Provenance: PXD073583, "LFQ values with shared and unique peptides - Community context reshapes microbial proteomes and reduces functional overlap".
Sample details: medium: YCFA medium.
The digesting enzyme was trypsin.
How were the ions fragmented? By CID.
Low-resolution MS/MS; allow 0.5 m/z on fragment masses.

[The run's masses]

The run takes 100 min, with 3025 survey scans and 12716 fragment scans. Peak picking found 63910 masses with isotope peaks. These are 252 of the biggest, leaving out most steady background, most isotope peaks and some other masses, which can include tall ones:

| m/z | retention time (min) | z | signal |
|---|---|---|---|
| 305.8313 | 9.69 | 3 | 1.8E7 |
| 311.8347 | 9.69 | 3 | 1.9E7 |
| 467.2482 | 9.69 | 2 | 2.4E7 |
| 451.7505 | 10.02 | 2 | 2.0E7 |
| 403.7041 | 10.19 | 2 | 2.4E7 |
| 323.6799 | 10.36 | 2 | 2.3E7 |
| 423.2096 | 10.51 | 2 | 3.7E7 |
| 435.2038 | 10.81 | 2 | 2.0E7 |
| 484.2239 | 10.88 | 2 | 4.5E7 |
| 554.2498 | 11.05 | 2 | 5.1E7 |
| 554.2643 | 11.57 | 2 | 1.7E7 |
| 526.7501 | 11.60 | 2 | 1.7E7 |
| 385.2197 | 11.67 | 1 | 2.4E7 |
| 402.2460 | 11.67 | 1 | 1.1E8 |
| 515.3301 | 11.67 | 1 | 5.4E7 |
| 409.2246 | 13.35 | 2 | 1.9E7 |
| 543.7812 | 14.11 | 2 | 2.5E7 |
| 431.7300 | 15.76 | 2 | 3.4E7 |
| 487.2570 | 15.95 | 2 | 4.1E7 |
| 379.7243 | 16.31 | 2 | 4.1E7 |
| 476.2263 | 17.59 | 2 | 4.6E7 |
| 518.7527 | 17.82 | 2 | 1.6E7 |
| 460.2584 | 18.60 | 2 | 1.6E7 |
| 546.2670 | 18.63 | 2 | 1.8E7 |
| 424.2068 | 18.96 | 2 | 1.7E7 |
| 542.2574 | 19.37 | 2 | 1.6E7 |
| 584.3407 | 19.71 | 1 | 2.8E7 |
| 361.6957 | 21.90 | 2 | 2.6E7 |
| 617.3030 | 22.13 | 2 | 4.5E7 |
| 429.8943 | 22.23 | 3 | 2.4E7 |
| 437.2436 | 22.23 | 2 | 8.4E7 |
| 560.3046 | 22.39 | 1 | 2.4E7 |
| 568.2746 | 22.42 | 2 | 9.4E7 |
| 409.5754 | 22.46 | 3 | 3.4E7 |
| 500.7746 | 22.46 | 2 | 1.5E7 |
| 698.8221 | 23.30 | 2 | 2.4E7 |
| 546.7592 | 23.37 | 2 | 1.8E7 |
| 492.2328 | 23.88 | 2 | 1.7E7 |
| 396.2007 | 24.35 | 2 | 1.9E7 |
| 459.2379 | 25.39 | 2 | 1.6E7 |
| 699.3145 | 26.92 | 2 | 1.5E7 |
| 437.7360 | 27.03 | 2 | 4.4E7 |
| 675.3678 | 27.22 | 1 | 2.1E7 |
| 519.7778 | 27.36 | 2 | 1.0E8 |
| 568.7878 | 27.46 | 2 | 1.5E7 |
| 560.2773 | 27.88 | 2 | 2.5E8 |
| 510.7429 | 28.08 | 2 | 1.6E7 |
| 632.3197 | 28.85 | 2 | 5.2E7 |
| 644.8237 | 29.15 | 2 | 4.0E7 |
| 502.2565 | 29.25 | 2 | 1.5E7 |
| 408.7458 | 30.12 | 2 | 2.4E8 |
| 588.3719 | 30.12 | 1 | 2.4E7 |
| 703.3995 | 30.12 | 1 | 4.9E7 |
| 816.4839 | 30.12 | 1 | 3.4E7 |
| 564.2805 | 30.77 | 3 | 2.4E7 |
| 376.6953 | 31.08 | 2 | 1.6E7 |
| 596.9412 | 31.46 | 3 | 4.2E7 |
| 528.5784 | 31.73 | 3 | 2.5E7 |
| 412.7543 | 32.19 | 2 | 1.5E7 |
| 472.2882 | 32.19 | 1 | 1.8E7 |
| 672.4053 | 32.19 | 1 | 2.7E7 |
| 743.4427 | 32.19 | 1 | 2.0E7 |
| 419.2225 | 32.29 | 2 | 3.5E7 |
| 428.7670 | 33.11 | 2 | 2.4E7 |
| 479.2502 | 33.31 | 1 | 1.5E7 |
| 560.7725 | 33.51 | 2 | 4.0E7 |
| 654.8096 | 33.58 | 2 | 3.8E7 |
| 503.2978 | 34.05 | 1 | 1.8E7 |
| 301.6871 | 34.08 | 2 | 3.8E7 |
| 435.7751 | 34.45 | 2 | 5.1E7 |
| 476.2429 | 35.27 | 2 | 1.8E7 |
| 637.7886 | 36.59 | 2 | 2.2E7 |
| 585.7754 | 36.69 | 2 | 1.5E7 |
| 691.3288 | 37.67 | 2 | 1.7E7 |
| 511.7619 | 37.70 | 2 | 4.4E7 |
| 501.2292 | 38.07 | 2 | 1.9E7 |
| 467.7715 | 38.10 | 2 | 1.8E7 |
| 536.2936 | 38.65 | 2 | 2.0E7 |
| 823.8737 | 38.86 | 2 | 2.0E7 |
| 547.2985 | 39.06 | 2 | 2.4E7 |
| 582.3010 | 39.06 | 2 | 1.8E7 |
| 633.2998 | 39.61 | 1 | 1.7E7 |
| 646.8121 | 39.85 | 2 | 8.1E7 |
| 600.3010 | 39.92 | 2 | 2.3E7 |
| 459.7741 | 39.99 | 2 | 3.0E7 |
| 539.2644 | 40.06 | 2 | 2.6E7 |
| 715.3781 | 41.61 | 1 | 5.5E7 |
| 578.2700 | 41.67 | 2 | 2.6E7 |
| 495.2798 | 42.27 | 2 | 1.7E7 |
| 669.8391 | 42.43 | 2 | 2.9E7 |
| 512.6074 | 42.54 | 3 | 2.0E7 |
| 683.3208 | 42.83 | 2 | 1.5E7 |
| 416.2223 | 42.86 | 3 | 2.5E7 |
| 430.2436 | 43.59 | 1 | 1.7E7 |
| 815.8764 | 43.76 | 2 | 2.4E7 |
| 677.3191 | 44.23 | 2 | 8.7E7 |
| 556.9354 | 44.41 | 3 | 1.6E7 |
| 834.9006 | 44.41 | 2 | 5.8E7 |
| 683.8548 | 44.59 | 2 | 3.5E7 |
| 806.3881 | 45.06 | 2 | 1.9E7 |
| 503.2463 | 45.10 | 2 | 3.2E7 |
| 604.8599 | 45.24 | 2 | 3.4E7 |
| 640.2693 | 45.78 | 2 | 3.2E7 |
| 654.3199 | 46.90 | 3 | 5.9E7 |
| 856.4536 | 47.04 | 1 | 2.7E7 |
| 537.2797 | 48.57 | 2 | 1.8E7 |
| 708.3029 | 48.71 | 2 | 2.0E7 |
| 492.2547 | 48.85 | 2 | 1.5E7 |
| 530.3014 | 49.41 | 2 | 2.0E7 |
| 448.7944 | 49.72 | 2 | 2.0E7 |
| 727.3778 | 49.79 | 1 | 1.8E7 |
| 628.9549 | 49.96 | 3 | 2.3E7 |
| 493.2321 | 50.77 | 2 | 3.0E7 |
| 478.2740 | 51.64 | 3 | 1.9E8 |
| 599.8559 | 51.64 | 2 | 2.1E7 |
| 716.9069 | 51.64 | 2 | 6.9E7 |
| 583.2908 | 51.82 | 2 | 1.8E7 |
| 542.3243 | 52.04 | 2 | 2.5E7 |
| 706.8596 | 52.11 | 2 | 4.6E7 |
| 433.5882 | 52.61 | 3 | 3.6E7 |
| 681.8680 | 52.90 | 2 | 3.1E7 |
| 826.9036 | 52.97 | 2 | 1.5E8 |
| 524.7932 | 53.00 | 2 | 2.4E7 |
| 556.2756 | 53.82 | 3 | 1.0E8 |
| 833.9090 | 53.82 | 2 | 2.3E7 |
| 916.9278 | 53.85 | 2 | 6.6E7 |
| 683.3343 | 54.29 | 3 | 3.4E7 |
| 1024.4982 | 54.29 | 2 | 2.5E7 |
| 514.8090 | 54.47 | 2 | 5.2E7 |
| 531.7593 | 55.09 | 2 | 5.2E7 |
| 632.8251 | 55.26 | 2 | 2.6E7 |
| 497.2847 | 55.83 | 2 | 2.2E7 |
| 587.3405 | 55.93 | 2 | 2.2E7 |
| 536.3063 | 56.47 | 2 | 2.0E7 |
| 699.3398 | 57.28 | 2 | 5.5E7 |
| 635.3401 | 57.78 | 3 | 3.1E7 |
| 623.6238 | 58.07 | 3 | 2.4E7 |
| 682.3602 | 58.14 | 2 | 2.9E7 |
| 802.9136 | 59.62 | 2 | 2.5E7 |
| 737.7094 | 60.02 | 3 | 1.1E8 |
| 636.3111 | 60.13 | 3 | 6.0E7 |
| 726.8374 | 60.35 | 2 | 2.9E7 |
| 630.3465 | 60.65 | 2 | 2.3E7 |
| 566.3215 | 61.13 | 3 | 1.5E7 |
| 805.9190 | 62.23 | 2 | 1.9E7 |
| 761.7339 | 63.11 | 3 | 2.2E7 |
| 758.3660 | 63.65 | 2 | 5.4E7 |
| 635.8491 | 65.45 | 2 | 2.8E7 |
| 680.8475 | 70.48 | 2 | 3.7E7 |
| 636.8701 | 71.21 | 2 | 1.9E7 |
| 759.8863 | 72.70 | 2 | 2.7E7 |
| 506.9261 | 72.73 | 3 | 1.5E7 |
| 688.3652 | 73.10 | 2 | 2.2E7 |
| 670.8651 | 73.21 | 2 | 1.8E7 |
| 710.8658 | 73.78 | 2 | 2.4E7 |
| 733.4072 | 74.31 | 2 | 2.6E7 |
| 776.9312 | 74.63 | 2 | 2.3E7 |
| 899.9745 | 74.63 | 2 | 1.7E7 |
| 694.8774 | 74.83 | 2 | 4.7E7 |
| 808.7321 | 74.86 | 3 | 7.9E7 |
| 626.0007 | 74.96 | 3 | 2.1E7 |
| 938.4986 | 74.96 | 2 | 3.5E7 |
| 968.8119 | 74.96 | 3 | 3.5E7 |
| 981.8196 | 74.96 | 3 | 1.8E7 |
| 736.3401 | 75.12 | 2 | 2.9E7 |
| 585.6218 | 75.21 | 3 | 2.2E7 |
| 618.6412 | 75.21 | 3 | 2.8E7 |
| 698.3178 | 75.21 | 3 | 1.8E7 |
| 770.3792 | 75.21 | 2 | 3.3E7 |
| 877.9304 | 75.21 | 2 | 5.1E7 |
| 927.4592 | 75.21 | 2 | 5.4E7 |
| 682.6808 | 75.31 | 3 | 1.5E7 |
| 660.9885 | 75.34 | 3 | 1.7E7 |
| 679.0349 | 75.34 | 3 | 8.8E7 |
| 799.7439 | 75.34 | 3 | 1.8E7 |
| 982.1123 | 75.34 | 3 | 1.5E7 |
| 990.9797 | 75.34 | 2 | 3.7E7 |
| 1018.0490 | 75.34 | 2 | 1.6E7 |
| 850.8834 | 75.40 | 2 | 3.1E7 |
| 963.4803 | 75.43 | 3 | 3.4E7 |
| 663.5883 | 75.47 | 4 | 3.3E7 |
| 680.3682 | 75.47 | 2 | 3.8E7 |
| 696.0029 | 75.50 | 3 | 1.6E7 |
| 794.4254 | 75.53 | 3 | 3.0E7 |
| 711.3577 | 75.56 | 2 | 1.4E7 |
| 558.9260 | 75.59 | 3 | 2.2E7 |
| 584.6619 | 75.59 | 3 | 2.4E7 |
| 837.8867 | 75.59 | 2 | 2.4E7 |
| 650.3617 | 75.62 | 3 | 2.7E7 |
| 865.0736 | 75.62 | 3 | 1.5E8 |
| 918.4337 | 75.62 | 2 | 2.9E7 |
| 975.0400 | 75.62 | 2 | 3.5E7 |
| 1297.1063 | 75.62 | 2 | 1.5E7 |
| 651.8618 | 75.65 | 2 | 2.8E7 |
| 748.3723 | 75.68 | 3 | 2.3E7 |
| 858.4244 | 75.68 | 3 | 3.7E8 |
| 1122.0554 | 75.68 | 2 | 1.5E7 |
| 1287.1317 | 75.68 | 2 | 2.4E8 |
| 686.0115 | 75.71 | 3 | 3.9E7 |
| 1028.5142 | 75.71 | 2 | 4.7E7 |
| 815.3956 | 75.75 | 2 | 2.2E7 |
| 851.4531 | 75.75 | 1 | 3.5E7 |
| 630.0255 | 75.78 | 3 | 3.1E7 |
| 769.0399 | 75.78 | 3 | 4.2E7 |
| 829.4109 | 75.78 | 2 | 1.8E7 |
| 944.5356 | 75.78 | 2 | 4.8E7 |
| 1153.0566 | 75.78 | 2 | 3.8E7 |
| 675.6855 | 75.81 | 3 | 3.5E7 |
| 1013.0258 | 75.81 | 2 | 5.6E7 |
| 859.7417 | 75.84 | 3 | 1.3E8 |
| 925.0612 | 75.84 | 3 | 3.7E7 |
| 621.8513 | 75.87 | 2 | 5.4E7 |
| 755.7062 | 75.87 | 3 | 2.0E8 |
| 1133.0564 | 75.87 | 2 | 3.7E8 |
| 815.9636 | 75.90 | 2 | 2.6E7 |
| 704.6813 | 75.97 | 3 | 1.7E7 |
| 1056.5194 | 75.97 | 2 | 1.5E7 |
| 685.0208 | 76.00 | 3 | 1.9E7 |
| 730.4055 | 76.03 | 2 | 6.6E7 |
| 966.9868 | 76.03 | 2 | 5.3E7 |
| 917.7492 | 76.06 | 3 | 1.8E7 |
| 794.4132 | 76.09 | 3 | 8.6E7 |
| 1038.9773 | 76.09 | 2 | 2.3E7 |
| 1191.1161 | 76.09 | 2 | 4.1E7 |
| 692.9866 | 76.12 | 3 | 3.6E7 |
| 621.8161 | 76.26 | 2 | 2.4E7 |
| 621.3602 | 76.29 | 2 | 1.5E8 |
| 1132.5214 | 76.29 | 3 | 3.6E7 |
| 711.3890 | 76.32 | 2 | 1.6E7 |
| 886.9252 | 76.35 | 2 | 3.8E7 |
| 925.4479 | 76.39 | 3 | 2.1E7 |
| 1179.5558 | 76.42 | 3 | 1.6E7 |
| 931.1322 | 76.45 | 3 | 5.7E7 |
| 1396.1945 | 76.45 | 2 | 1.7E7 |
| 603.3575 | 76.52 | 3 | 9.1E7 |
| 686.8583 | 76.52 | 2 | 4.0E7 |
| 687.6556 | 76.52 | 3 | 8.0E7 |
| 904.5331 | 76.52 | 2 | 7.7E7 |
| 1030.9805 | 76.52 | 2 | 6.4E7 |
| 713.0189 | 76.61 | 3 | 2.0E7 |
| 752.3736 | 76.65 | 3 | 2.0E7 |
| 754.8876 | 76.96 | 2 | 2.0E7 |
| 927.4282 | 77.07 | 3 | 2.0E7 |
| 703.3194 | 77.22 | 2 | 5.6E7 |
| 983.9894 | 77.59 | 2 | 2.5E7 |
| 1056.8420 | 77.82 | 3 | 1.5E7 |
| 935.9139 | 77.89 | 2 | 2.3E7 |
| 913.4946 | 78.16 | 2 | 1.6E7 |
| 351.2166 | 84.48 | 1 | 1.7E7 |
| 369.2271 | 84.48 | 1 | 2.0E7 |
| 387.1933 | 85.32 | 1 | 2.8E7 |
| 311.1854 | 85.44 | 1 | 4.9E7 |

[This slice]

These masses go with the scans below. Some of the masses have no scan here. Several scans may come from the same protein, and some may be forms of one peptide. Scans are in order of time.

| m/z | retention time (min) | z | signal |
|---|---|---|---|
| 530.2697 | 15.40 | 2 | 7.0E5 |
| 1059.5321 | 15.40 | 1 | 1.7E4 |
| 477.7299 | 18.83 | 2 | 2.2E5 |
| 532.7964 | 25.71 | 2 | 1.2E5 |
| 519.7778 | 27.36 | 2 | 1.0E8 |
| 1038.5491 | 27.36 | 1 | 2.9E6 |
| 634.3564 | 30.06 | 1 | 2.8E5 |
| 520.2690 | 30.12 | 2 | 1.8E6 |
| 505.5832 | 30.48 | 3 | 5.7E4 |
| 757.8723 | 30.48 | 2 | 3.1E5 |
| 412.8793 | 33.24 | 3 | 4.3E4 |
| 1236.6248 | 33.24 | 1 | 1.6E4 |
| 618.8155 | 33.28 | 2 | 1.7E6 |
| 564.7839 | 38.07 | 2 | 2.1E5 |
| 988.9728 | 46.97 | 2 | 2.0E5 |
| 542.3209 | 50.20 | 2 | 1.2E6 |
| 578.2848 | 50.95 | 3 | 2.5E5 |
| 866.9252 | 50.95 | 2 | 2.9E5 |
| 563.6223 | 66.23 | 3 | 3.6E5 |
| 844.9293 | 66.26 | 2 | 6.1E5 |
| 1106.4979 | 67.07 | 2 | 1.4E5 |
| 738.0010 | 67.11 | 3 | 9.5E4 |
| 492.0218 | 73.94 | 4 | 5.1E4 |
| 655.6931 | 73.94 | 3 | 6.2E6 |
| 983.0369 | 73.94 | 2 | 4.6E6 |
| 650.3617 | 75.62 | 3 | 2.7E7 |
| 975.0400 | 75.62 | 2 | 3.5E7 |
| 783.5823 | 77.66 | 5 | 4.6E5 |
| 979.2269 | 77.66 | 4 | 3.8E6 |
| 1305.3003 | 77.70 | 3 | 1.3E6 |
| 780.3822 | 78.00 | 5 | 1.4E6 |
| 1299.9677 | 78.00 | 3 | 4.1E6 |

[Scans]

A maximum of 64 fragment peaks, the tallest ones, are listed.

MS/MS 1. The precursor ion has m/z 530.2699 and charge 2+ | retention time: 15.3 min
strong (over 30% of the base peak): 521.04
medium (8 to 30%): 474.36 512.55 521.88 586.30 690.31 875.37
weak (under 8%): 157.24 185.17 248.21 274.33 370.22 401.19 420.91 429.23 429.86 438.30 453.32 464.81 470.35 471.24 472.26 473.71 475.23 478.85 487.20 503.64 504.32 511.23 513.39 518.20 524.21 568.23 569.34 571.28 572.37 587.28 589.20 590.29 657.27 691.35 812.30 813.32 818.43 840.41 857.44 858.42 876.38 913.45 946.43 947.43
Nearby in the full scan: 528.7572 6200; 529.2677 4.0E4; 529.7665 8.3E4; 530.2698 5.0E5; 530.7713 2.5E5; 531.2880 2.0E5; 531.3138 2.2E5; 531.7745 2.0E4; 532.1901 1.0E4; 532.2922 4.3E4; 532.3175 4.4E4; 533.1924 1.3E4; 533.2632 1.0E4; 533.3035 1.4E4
Rank 1: LAGQTDPETK
Certainty: 99%
Source protein: GMP synthase [glutamine-hydrolyzing] (guaA, A0A1M6A0E2, Butyrivibrio fibrisolvens)
Fragment annotation: precursor-H2O++ 521.04; y8 875.37; y6 690.31; y4 474.36; b6 586.30; y8 M+1 876.38; y9++ 473.71; y5 589.20; y8-H2O++ 429.23; b8 812.30; b2 185.17; b4 370.22; y5-H2O 571.28; b6-H2O 568.23; y2 248.21; y6 M+1 691.35; y8++ 438.30; b5 471.24; y4 M+1 475.23; b6 M+1 587.28; y7 818.43; y9 946.43; b9 913.45; y5 M+1 590.29; b8 M+1 813.32; y9 M+1 947.43

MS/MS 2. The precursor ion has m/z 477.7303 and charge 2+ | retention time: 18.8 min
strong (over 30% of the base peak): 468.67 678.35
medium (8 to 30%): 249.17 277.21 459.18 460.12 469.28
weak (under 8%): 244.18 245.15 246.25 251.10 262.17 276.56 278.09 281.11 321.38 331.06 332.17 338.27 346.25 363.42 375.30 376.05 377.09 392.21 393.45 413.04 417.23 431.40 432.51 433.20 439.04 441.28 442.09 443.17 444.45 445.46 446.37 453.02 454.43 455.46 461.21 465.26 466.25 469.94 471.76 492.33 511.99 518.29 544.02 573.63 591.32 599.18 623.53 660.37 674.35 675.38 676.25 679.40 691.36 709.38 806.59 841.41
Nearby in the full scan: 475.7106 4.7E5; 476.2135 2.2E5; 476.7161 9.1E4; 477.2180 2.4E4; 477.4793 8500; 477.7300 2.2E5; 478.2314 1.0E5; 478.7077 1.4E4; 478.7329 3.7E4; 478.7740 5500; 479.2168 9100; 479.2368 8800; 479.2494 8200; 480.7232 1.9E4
Rank 1: no reliable match

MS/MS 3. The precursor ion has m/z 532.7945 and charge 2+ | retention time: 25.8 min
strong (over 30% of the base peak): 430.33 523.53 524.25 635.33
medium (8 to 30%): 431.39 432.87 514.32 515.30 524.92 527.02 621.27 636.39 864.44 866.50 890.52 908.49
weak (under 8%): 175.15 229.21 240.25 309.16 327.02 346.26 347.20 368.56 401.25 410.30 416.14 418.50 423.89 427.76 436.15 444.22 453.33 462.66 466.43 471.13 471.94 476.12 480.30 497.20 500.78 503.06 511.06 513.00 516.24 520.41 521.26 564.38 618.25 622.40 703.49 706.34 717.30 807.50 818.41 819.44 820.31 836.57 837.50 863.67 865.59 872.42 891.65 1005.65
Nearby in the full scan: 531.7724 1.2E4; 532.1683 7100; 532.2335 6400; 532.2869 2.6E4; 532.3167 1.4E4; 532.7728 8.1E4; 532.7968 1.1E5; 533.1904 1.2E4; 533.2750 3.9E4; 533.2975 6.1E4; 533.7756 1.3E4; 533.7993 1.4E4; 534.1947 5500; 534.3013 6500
Rank 1: RIYSDALAR
Certainty: 90%
Source protein: GDSL-like Lipase/Acylhydrolase (SAMN02745229_01651, A0A1M5YQJ5, Butyrivibrio fibrisolvens)
Fragment annotation: precursor-H2O++ 523.53; y4 430.33; b5 635.33; b5 M+1 636.39; b8 890.52; y8 908.49; y4 M+1 431.39; b7 819.44; y1 175.15; b5-NH3 618.25; b6 706.34; b4 520.41; b8 M+1 891.65; b7 M+1 820.31; b8-H2O 872.42; y2-NH3 229.21

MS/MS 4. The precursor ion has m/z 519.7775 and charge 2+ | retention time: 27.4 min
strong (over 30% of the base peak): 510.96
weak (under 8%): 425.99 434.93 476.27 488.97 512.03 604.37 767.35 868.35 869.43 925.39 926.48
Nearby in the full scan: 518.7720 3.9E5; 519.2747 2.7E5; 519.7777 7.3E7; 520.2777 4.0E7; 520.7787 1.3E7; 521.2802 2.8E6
Rank 1: IGTYQESIK
Certainty: 99%
Source protein: Basic membrane protein A (SAMN02745229_00491, A0A1M5T516, Butyrivibrio fibrisolvens)
Fragment annotation: precursor-H2O++ 510.96; y7 868.35; y7++ 434.93; y8 925.39; y5 604.37; y6 767.35; y8 M+1 926.48; y7 M+1 869.43; y4 476.27

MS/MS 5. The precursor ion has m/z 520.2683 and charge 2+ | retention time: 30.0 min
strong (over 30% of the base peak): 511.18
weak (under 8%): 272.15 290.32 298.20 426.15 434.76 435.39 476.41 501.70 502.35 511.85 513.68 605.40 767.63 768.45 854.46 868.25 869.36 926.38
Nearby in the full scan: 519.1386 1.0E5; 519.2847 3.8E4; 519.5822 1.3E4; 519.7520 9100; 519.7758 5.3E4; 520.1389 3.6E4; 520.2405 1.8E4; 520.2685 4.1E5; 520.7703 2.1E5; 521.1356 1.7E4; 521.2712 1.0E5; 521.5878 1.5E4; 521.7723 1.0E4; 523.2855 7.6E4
Rank 1: IGTYQ[Deamidated]ESIK
Certainty: 98%
Source protein: Basic membrane protein A (SAMN02745229_00491, A0A1M5T516, Butyrivibrio fibrisolvens)
Fragment annotation: precursor-H2O++ 511.18; y7-H2O++ 426.15; y7 869.36; y8 926.38; y6 768.45

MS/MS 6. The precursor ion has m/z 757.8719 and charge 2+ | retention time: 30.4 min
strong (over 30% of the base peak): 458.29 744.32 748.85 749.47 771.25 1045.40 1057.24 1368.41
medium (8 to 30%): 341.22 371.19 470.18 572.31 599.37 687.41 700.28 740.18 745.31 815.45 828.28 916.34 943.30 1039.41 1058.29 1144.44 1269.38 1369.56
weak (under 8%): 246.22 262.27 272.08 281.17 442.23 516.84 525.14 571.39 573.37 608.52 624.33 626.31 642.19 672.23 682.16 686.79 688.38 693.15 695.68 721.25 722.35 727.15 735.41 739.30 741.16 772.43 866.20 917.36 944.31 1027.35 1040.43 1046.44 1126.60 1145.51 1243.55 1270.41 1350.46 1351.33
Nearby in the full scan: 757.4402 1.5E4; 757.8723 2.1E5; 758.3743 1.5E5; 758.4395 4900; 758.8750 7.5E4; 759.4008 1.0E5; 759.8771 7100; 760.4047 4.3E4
Rank 1: AEAVVETAGDNPDVK
Certainty: 99%
Source protein: Basic membrane protein A (SAMN02745229_00491, A0A1M5T516, Butyrivibrio fibrisolvens)
Fragment annotation: y7 744.32; b14 1368.41; y4 458.29; b11 1057.24; precursor-H2O++ 748.85; b8 771.25; y10 1045.40; y5 572.31; y11 1144.44; y9 916.34; y8 815.45; b10 943.30; b7 700.28; b14 M+1 1369.56; b13 1269.38; b9 828.28; y6 687.41; b11 M+1 1058.29; y7 M+1 745.31; b4 371.19; b6 599.37; b11-H2O 1039.41; b5 470.18; y11 M+1 1145.51; y5 M+1 573.37; y2 246.22; y10 M+1 1046.44; y7-NH3 727.15; b7-H2O 682.16; y9 M+1 917.36; y10-H2O 1027.35; b8 M+1 772.43; y6 M+1 688.38; a7 672.23; b14-H2O 1350.46; b13 M+1 1270.41; b10 M+1 944.31; a5 442.23; y12 1243.55; b3 272.08

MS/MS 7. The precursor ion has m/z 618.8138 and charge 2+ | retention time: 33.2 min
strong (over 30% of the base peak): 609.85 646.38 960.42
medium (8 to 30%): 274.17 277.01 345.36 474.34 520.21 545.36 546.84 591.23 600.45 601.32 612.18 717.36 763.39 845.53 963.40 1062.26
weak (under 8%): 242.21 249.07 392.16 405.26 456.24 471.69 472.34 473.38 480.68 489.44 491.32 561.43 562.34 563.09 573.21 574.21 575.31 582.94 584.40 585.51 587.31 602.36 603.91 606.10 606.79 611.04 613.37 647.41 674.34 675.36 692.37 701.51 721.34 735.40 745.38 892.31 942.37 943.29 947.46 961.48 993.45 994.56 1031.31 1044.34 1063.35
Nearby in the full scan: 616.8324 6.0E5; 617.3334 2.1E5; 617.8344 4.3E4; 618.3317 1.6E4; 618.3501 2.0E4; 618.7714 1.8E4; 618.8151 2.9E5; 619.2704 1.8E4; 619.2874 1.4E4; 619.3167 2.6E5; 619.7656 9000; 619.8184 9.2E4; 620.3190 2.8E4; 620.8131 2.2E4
Rank 1: LYDQATAEAVR
Certainty: 99%
Source protein: Triosephosphate isomerase (tpiA, A0A1M6EEZ5, Butyrivibrio fibrisolvens)
Fragment annotation: precursor-H2O++ 609.85; y9 960.42; y6 646.38; y7 717.36; b10 1062.26; y4 474.34; b5 591.23; y5 545.36; y8 845.53; b2 277.01; y3 345.36; b4 520.21; b9 963.40; b7 763.39; y2 274.17; b6 692.37; b8 892.31; a2 249.07; b5-NH3 574.21; y9 M+1 961.48; b6-H2O 674.34; b3 392.16; b10 M+1 1063.35; y4-H2O 456.24; b5-H2O 573.21; b7-H2O 745.38; y6 M+1 647.41; b5-NH3 M+1 575.31; y9-H2O 942.37

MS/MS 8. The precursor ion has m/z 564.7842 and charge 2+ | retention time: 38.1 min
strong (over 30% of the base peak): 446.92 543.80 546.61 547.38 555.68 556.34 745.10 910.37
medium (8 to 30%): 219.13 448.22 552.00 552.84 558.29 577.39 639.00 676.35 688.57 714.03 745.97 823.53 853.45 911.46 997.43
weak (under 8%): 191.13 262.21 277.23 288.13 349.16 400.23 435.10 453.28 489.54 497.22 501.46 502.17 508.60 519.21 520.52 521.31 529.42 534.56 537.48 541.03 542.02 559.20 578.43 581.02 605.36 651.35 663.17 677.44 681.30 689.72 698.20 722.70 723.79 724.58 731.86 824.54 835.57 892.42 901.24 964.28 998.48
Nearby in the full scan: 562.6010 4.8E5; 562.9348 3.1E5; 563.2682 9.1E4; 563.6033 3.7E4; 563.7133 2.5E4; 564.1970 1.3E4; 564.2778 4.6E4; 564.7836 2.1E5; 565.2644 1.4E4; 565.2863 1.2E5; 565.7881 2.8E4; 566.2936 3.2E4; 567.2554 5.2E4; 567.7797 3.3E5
Rank 1: MSSFVETTVK
Certainty: 99%
Source protein: GMP synthase [glutamine-hydrolyzing] (guaA, A0A1M6A0E2, Butyrivibrio fibrisolvens)
Fragment annotation: precursor-H2O++ 555.68; y8-H2O++ 446.92; y8 910.37; y6 676.35; y5 577.39; y9 997.43; b5 552.00; y4 448.22; y8 M+1 911.46; y7 823.53; b2 219.13; b5 M+1 552.84; b6 681.30; b4-H2O 435.10; b9-H2O 964.28; y6 M+1 677.44; y9 M+1 998.48; y8-H2O 892.42; b3-H2O 288.13; b4 453.28; b6-H2O 663.17; y7 M+1 824.54; a2 191.13; y5 M+1 578.43

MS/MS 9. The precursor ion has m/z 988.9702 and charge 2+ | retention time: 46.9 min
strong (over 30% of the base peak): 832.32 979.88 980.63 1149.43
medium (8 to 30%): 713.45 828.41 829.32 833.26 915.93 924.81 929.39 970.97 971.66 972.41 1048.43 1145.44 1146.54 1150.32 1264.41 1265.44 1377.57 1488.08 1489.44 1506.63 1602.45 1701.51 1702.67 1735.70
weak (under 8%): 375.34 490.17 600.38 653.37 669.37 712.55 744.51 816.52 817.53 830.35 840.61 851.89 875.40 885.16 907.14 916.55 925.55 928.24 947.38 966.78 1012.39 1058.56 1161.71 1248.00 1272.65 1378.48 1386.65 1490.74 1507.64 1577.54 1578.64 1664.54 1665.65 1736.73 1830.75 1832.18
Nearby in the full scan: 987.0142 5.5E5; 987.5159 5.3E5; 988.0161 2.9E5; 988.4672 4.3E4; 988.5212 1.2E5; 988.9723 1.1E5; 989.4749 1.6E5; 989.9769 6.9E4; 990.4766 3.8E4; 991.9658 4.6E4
Rank 1: unknown

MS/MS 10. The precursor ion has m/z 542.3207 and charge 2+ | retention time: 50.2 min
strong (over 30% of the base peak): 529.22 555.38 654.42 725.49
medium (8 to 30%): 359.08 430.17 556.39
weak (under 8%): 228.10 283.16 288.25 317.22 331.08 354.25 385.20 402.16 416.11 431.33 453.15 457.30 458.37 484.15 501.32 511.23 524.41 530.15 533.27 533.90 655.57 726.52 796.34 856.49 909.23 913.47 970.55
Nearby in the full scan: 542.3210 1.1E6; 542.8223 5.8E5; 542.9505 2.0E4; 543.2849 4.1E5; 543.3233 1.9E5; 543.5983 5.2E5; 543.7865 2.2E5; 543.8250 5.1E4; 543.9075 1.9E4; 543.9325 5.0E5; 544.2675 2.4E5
Rank 1: LGGMAVPAVIR
Certainty: 99%
Source protein: Basic membrane protein A (SAMN02745229_00491, A0A1M5T516, Butyrivibrio fibrisolvens)
Fragment annotation: y5 555.38; b6 529.22; y7 725.49; y6 654.42; b5 430.17; y5 M+1 556.39; b4 359.08; b6 M+1 530.15; a6 501.32; precursor-H2O++ 533.27; y7 M+1 726.52; y6 M+1 655.57; a4 331.08; a5 402.16; b9 796.34; y2 288.25; y9 913.47; b6-H2O 511.23; b3 228.10; b5 M+1 431.33

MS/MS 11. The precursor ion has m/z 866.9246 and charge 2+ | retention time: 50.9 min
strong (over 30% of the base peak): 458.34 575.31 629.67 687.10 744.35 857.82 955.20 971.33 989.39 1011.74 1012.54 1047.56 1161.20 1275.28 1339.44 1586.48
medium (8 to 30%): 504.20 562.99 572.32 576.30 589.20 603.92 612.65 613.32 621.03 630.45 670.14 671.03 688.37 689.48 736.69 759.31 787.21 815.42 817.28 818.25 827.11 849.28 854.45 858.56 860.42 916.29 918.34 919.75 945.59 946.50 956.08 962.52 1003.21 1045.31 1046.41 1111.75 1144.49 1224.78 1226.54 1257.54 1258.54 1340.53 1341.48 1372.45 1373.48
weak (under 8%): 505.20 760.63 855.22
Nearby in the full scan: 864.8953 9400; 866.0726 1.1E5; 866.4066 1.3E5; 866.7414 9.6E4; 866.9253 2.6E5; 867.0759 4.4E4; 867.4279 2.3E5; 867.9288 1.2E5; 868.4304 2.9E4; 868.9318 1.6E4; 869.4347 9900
Against scan 6, the neutral mass is about 218.11 Da heavier. The peaks in common include scan 6's y4, y5, y6, y7, y8, y9, y10 and y11. Shifted by that mass: scan 6's b4 to 589.20 (b6 here), b5 to 688.37 (b7 here), b6 to 817.28 (b8 here), b7 to 918.34 (b9 here), b8 to 989.39 (b10 here).
Rank 1: AFAEAVVETAGDNPDVK
Certainty: 99%
Source protein: Basic membrane protein A (SAMN02745229_00491, A0A1M5T516, Butyrivibrio fibrisolvens)
Fragment annotation: precursor-H2O++ 857.82; b13 1275.28; y7 744.35; b16 1586.48; y4 458.34; y6 687.10; b10 989.39; b10-H2O 971.33; b12 1161.20; b7 688.37; y8 815.42; b11 1046.41; b13-H2O 1257.54; b9 918.34; b8 817.28; b7-H2O or y6-NH3 670.14; y9 916.29; b14 1372.45; y5 572.32; b13-H2O M+1 1258.54; b6 589.20; y10 1045.31; y11 1144.49; b7 M+1 689.48; y12-NH3 1226.54

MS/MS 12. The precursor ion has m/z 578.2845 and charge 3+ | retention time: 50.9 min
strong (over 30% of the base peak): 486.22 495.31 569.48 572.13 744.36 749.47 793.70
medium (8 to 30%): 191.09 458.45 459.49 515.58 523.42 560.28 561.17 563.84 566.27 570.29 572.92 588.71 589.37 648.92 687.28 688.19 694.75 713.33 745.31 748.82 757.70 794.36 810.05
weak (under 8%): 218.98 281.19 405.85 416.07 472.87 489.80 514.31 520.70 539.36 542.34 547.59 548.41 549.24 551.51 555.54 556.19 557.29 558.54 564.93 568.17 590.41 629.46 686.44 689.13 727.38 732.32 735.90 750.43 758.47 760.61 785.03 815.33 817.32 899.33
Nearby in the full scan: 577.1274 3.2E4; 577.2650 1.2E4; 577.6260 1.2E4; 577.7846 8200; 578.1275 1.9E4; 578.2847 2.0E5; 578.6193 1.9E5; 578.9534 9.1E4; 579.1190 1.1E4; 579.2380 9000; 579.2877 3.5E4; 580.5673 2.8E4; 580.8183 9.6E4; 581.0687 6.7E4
Same neutral mass as scan 11, in a different charge state and at about the same time. The peaks in common include scan 11's b6, b7, b8, y6, y7 and y8.
Rank 1: AFAEAVVETAGDNPDVK
Certainty: 99%
Source protein: Basic membrane protein A (SAMN02745229_00491, A0A1M5T516, Butyrivibrio fibrisolvens)
Fragment annotation: y7 744.36; b10++ 495.31; b10-H2O++ 486.22; b16++ 793.70; y10++ 523.42; y15-H2O++ 748.82; y4 or y9++ 458.45; y7 M+1 745.31; y11-H2O++ 563.84; b6 589.37; b7 688.19; y15++ 757.70; y6 687.28; y14-H2O++ 713.33; a2 191.09; y13-H2O++ 648.92; b2 218.98; b8 817.32; y8 815.33; b6 M+1 590.41; b7 M+1 689.13

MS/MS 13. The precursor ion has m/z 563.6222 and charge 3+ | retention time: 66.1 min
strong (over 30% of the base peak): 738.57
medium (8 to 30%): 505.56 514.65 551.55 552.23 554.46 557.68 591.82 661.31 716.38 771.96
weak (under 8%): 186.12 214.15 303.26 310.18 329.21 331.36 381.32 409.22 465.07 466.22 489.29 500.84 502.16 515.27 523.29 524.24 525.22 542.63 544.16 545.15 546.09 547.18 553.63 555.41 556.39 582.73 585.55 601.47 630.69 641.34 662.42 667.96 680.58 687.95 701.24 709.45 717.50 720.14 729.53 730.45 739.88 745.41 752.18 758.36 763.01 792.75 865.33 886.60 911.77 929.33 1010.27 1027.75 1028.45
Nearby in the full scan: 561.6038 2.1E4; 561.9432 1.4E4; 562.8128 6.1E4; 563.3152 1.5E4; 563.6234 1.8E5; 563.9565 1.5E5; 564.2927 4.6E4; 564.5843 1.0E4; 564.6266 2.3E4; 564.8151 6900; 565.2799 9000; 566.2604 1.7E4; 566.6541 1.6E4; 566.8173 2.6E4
Rank 1: QITWDLDGVTADQVK
Certainty: 90%
Source protein: Triosephosphate isomerase (tpiA, A0A1M6EEZ5, Butyrivibrio fibrisolvens)
Fragment annotation: y6 661.31; precursor-H2O+++ 557.68; b14++ or y14-H2O++ 771.96; b11-H2O++ 591.82; b9-H2O++ 505.56; y4 489.29; a2 214.15; b8 929.33; y8++ 409.22; b9 1028.45; y6 M+1 662.42

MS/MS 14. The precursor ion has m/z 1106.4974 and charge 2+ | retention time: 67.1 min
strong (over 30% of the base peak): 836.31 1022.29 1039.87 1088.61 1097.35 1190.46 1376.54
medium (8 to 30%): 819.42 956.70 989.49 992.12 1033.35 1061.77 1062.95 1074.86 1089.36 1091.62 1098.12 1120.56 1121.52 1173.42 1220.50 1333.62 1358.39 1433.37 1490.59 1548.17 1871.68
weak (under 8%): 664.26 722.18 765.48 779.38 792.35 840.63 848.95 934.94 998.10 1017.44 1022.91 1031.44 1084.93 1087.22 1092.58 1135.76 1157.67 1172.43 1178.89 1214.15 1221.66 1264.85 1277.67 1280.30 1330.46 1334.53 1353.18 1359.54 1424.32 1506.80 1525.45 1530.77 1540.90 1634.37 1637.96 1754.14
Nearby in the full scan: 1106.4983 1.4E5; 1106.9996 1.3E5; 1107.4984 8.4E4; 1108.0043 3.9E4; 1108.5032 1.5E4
Rank 1: QLVADM[Oxidation]FNGVVSVNNDSSNAD
Certainty: 90%
Source protein: Basic membrane protein A (SAMN02745229_00491, A0A1M5T516, Butyrivibrio fibrisolvens)
Fragment annotation: precursor-H2O++ 1097.35; b13 1376.54; b11 1190.46; y10 1022.29; y8 836.31; b10 1091.62; b9 992.12; y12 1220.50; b11-NH3 1173.42; y18 1871.68; b14 1490.59; b13-H2O 1358.39; y12 M+1 1221.66; b12 1277.67; b10 M+1 1092.58; b11-H2O 1172.43; y7 722.18

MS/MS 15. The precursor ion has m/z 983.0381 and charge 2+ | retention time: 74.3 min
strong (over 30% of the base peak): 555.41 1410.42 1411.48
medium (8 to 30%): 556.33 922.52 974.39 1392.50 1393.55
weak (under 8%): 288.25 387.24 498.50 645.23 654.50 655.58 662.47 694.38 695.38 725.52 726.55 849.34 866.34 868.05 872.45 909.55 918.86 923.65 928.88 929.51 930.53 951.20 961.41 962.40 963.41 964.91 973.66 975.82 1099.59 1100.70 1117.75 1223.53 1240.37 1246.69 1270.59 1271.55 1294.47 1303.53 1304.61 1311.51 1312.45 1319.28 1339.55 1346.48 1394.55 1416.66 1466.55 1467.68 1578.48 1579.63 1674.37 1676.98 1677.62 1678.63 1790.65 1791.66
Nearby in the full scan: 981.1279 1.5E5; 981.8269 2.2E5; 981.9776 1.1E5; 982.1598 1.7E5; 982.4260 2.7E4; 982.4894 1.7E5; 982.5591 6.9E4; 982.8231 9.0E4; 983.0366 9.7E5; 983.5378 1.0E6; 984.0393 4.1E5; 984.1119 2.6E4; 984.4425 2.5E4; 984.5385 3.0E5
Compared with scan 10, this peptide measures about 881.43 Da heavier. Shared peaks include scan 10's y2, y5, y6 and y7. Moved by the same mass: that scan's b4 to 1240.37 (b12 here), b5 to 1311.51 (b13 here), b6 to 1410.42 (b14 here), b9 to 1677.62 (b17 here).
Rank 1: LGYTNLGFLGGM[Oxidation]AVPAVIR
Certainty: 99%
Source protein: Basic membrane protein A (SAMN02745229_00491, A0A1M5T516, Butyrivibrio fibrisolvens)
Fragment annotation: y5 555.41; b14 1410.42; b14 M+1 1411.48; b14-NH3 1393.55; y5 M+1 556.33; b14-H2O 1392.50; y11 1099.59; b18 1790.65; y6 654.50; b9-NH3 962.40; y13 1303.53; b17 1677.62; b13 1311.51; b14-NH3 M+1 1394.55; b18 M+1 1791.66; b9-H2O 961.41; y9 929.51; y13 M+1 1304.61; b17 M+1 1678.63; y7 725.52; b12 1240.37; b16 1578.48; y14 1416.66; y2 288.25; y12 1246.69; b8-NH3 849.34; y11 M+1 1100.70; y3 387.24; b13 M+1 1312.45; b9-NH3 M+1 963.41; b16 M+1 1579.63; y6 M+1 655.58; y8 872.45; y9 M+1 930.53; y7 M+1 726.55

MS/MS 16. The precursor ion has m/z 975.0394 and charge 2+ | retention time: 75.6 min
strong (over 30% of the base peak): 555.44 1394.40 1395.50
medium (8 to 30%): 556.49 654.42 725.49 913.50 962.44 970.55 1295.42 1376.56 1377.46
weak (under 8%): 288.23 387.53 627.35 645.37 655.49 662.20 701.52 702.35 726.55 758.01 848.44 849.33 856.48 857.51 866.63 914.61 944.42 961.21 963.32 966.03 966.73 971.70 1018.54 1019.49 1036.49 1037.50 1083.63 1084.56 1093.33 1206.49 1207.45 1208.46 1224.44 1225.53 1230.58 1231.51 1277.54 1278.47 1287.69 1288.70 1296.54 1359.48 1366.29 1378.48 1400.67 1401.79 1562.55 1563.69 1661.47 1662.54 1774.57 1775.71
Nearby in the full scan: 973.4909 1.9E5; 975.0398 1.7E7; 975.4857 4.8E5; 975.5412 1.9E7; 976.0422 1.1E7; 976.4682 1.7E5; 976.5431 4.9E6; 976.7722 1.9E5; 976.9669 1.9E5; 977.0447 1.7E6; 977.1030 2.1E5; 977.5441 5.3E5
Relative to scan 15, the neutral mass is about 16.00 Da lighter. Shared peaks include that scan's y2, y5, y6 and y7. Moved by the same mass: that scan's b12 to 1224.44, b13 to 1295.42, b14 to 1394.40, y8 to 856.48, y9 to 913.50.
Rank 1: LGYTNLGFLGGMAVPAVIR
Certainty: 99%
Source protein: Basic membrane protein A (SAMN02745229_00491, A0A1M5T516, Butyrivibrio fibrisolvens)
Fragment annotation: y5 555.44; b14 1394.40; b14 M+1 1395.50; y6 654.42; y10 970.55; b14-NH3 1377.46; y5 M+1 556.49; b13 1295.42; y7 725.49; b14-H2O 1376.56; y9 913.50; b9-NH3 962.44; y11 1083.63; y13 1287.69; b12 1224.44; b14-NH3 M+1 1378.48; b13 M+1 1296.54; precursor-H2O++ 966.03; y10 M+1 971.70; y13 M+1 1288.70; b13-NH3 1278.47; y8 856.48; b10 1036.49; b8-NH3 849.33; y6 M+1 655.49; b12-NH3 1207.45; b10-NH3 1019.49; b13-H2O 1277.54; y9 M+1 914.61; b10-H2O 1018.54; y12 1230.58; b6-NH3 645.37; y7 M+1 726.55; y11 M+1 1084.56; b12 M+1 1225.53; b9-NH3 M+1 963.32; b8-H2O 848.44; y8 M+1 857.51; y2 288.23; b10 M+1 1037.50; y12 M+1 1231.51; b7-NH3 702.35; b12-NH3 M+1 1208.46

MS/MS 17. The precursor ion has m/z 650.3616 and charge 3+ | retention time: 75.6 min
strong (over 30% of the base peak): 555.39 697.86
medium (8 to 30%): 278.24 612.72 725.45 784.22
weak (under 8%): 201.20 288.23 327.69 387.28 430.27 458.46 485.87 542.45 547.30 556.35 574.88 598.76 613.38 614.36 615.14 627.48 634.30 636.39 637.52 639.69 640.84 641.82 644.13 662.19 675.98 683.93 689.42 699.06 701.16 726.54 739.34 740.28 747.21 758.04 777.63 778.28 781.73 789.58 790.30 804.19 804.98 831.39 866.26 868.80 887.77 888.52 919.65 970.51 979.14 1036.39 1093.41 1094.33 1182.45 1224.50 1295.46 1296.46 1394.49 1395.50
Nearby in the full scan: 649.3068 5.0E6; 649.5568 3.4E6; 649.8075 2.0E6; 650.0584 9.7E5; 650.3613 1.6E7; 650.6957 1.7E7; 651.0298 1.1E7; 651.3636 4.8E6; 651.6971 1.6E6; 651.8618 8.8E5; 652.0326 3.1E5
The same neutral mass as scan 16, in a different charge state and at about the same time. Shared peaks include that scan's b10, b12, b13, b14, y2, y5 and y7.
Rank 1: LGYTNLGFLGGMAVPAVIR
Certainty: 99%
Source protein: Basic membrane protein A (SAMN02745229_00491, A0A1M5T516, Butyrivibrio fibrisolvens)
Fragment annotation: b14++ 697.86; y5 555.39; b12++ 612.72; y7 725.45; y5++ 278.24; b17++ 831.39; y5 M+1 556.35; b13 1295.46; b11 1093.41; b14 1394.49; y11++ 542.45; b12 1224.50; a6 634.30; b8 866.26; y7 M+1 726.54; b18++ 887.77; b11++ 547.30; y10++ 485.87; y2 288.23; y6++ 327.69; b13 M+1 1296.46; b11 M+1 1094.33; b14 M+1 1395.50; b10 1036.39

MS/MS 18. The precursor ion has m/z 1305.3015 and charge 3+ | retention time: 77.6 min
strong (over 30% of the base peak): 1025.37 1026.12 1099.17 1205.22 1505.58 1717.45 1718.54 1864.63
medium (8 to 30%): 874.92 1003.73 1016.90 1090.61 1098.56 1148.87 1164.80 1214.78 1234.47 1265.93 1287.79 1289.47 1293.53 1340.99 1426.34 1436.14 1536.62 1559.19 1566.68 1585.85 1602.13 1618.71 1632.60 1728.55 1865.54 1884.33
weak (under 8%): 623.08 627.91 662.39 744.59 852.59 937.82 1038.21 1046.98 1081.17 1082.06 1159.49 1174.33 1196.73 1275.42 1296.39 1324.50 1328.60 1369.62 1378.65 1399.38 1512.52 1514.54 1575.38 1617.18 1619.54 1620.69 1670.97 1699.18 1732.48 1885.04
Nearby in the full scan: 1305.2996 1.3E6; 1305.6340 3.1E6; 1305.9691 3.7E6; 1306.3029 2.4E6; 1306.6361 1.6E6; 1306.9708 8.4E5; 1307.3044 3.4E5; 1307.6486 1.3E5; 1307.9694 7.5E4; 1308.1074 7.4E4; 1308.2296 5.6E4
Rank 1: VSSIEQAIDEGYNVIVM[Oxidation]PGYAFAEAVVETAGDNPDVK
Certainty: 60%
Source protein: Basic membrane protein A (SAMN02745229_00491, A0A1M5T516, Butyrivibrio fibrisolvens), if the peptide is right
Fragment annotation: y21++ 1099.17; y20++ 1025.37; b17 or y35++ 1864.63; y23++ 1205.22; b16 1717.45; b14 1505.58; b16 M+1 1718.54; y22++ 1148.87; y20-NH3++ or y20-H2O++ 1016.90; b27-H2O++ or y14-NH3 1426.34; b15 1618.71; b30++ 1585.85; b33++ 1728.55; b36++ 1884.33; y15 1514.54; y13-H2O 1296.39; b15 M+1 1619.54; y17 1732.48; b12-NH3 1275.42

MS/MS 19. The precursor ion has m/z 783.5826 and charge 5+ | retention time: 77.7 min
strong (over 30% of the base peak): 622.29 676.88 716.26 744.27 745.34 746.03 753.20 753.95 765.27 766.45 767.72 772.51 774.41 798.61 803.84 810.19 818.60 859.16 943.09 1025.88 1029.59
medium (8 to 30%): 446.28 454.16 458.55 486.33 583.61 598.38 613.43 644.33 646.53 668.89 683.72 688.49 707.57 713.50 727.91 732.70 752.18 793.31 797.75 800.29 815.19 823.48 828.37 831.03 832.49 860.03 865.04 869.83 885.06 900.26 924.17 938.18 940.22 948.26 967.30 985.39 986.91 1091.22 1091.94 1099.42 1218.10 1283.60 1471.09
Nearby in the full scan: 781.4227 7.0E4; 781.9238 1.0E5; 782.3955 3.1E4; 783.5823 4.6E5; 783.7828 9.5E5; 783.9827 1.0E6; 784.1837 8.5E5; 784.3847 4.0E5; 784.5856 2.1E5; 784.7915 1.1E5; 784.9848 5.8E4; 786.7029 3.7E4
Rank 1: VSSIEQAIDEGYNVIVM[Oxidation]PGYAFAEAVVETAGDNPDVK
Certainty: 90%
Source protein: Basic membrane protein A (SAMN02745229_00491, A0A1M5T516, Butyrivibrio fibrisolvens)
Fragment annotation: y20++ 1025.88; y7 744.27; y12++ 622.29; y21++ 1099.42; b8 828.37; y8 815.19; b6 644.33; b20++ 1091.94

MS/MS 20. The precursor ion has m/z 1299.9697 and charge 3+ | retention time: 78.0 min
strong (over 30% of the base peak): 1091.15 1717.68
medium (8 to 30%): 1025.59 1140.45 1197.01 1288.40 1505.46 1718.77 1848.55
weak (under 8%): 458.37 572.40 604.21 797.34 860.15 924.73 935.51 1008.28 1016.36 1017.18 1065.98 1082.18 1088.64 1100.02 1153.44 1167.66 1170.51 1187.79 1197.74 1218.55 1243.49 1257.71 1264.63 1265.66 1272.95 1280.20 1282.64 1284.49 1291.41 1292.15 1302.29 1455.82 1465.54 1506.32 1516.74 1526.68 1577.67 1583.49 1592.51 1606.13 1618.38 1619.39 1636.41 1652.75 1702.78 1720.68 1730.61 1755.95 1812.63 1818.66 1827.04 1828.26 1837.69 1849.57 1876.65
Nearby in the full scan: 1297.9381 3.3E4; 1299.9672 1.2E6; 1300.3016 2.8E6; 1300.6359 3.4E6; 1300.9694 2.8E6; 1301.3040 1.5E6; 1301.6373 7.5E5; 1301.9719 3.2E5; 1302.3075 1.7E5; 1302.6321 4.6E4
Rank 1: VSSIEQAIDEGYNVIVMPGYAFAEAVVETAGDNPDVK
Certainty: 90%
Source protein: Basic membrane protein A (SAMN02745229_00491, A0A1M5T516, Butyrivibrio fibrisolvens)
Fragment annotation: y21++ 1091.15; b16 1717.68; y20++ 1025.59; y22++ 1140.45; y23++ 1197.01; b17 1848.55; b16 M+1 1718.77; b14 1505.46; y33++ 1755.95; b17 M+1 1849.57; b33++ 1720.68; y23-H2O++ 1187.79; y20-H2O++ 1016.36; b30++ 1577.67; b14 M+1 1506.32

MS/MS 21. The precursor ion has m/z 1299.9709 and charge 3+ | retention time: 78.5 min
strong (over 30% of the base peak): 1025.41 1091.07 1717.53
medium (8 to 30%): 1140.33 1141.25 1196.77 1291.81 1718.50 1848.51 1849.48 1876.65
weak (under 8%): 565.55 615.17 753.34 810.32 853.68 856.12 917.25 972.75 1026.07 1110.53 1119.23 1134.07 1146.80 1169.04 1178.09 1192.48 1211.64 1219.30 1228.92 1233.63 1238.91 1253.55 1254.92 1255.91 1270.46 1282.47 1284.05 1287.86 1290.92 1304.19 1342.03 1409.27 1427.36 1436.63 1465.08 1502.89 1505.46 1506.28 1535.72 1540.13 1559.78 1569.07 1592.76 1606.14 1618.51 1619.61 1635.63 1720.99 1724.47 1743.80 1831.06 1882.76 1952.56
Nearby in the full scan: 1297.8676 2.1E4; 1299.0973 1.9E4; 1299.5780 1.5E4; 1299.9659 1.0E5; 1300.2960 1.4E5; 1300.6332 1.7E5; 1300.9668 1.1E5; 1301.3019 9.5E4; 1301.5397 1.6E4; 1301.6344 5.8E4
Same precursor as scan 20. The peaks in common include that scan's b16, b33++, y20++, y21++, y22++ and y23++.
Rank 1: VSSIEQAIDEGYNVIVMPGYAFAEAVVETAGDNPDVK
Certainty: 60%
Source protein: Basic membrane protein A (SAMN02745229_00491, A0A1M5T516, Butyrivibrio fibrisolvens), if the peptide is right
Fragment annotation: y21++ 1091.07; b16 1717.53; y20++ 1025.41; y22++ 1140.33; y23++ 1196.77; b16 M+1 1718.50; b36++ 1876.65; b27++ 1427.36; b33++ 1720.99; b21++ 1119.23; y29++ 1535.72

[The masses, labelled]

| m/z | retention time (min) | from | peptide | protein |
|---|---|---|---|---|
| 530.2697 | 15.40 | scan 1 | LAGQTDPETK | guaA |
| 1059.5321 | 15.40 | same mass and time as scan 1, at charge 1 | LAGQTDPETK | guaA |
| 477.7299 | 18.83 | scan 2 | not assigned | - |
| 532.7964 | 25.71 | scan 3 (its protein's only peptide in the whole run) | RIYSDALAR | GDSL-like Lipase/Acylhydrolase (A0A1M5YQJ5) (rests on one peptide) |
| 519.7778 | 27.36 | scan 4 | IGTYQESIK | Basic membrane protein A (A0A1M5T516) |
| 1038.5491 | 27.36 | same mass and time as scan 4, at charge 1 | IGTYQESIK | Basic membrane protein A (A0A1M5T516) |
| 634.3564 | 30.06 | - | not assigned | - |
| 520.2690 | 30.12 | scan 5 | IGTYQ[Deamidated]ESIK | Basic membrane protein A (A0A1M5T516) |
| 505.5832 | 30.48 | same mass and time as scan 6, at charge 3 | AEAVVETAGDNPDVK | Basic membrane protein A (A0A1M5T516) |
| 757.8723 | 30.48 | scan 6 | AEAVVETAGDNPDVK | Basic membrane protein A (A0A1M5T516) |
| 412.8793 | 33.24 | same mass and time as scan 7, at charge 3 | LYDQATAEAVR | tpiA |
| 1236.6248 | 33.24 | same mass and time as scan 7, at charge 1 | LYDQATAEAVR | tpiA |
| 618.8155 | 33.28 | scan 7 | LYDQATAEAVR | tpiA |
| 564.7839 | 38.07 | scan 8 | MSSFVETTVK | guaA |
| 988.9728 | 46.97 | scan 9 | not assigned | - |
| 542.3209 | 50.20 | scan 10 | LGGMAVPAVIR | Basic membrane protein A (A0A1M5T516) |
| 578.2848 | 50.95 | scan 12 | AFAEAVVETAGDNPDVK | Basic membrane protein A (A0A1M5T516) |
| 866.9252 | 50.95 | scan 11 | AFAEAVVETAGDNPDVK | Basic membrane protein A (A0A1M5T516) |
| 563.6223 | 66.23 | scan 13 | QITWDLDGVTADQVK | tpiA |
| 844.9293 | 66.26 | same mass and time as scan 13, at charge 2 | QITWDLDGVTADQVK | tpiA |
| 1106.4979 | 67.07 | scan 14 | QLVADM[Oxidation]FNGVVSVNNDSSNAD | Basic membrane protein A (A0A1M5T516) |
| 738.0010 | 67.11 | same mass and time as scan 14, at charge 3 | QLVADM[Oxidation]FNGVVSVNNDSSNAD | Basic membrane protein A (A0A1M5T516) |
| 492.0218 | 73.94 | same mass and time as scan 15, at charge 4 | LGYTNLGFLGGM[Oxidation]AVPAVIR | Basic membrane protein A (A0A1M5T516) |
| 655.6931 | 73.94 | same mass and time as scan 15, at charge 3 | LGYTNLGFLGGM[Oxidation]AVPAVIR | Basic membrane protein A (A0A1M5T516) |
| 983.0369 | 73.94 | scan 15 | LGYTNLGFLGGM[Oxidation]AVPAVIR | Basic membrane protein A (A0A1M5T516) |
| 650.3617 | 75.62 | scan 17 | LGYTNLGFLGGMAVPAVIR | Basic membrane protein A (A0A1M5T516) |
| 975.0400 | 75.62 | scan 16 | LGYTNLGFLGGMAVPAVIR | Basic membrane protein A (A0A1M5T516) |
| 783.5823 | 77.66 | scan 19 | VSSIEQAIDEGYNVIVM[Oxidation]PGYAFAEAVVETAGDNPDVK | Basic membrane protein A (A0A1M5T516) |
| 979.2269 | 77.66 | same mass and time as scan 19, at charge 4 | VSSIEQAIDEGYNVIVM[Oxidation]PGYAFAEAVVETAGDNPDVK | Basic membrane protein A (A0A1M5T516) |
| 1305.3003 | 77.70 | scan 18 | VSSIEQAIDEGYNVIVM[Oxidation]PGYAFAEAVVETAGDNPDVK (uncertain) | Basic membrane protein A (A0A1M5T516), if the peptide is right |
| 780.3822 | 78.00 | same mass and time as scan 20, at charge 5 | VSSIEQAIDEGYNVIVMPGYAFAEAVVETAGDNPDVK | Basic membrane protein A (A0A1M5T516) |
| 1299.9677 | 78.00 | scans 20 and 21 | VSSIEQAIDEGYNVIVMPGYAFAEAVVETAGDNPDVK | Basic membrane protein A (A0A1M5T516) |

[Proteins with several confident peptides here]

- Scans 1 and 8: 2 peptides of GMP synthase [glutamine-hydrolyzing] (guaA, A0A1M6A0E2, Butyrivibrio fibrisolvens). These scans cover residues 203-212 and 293-302 of its 518 residues.
- Scans 4, 5, 6, 10, 11, 12, 14, 15, 16, 17, 19 and 20: 7 peptides of Basic membrane protein A (SAMN02745229_00491, A0A1M5T516, Butyrivibrio fibrisolvens). These scans cover residues 124-160, 206-224, 383-403 and 414-422 of its 422 residues. Scans 18 and 21 may belong here too.
- Scans 7 and 13: 2 peptides of Triosephosphate isomerase (tpiA, A0A1M6EEZ5, Butyrivibrio fibrisolvens). These scans cover residues 146-160 and 197-207 of its 248 residues.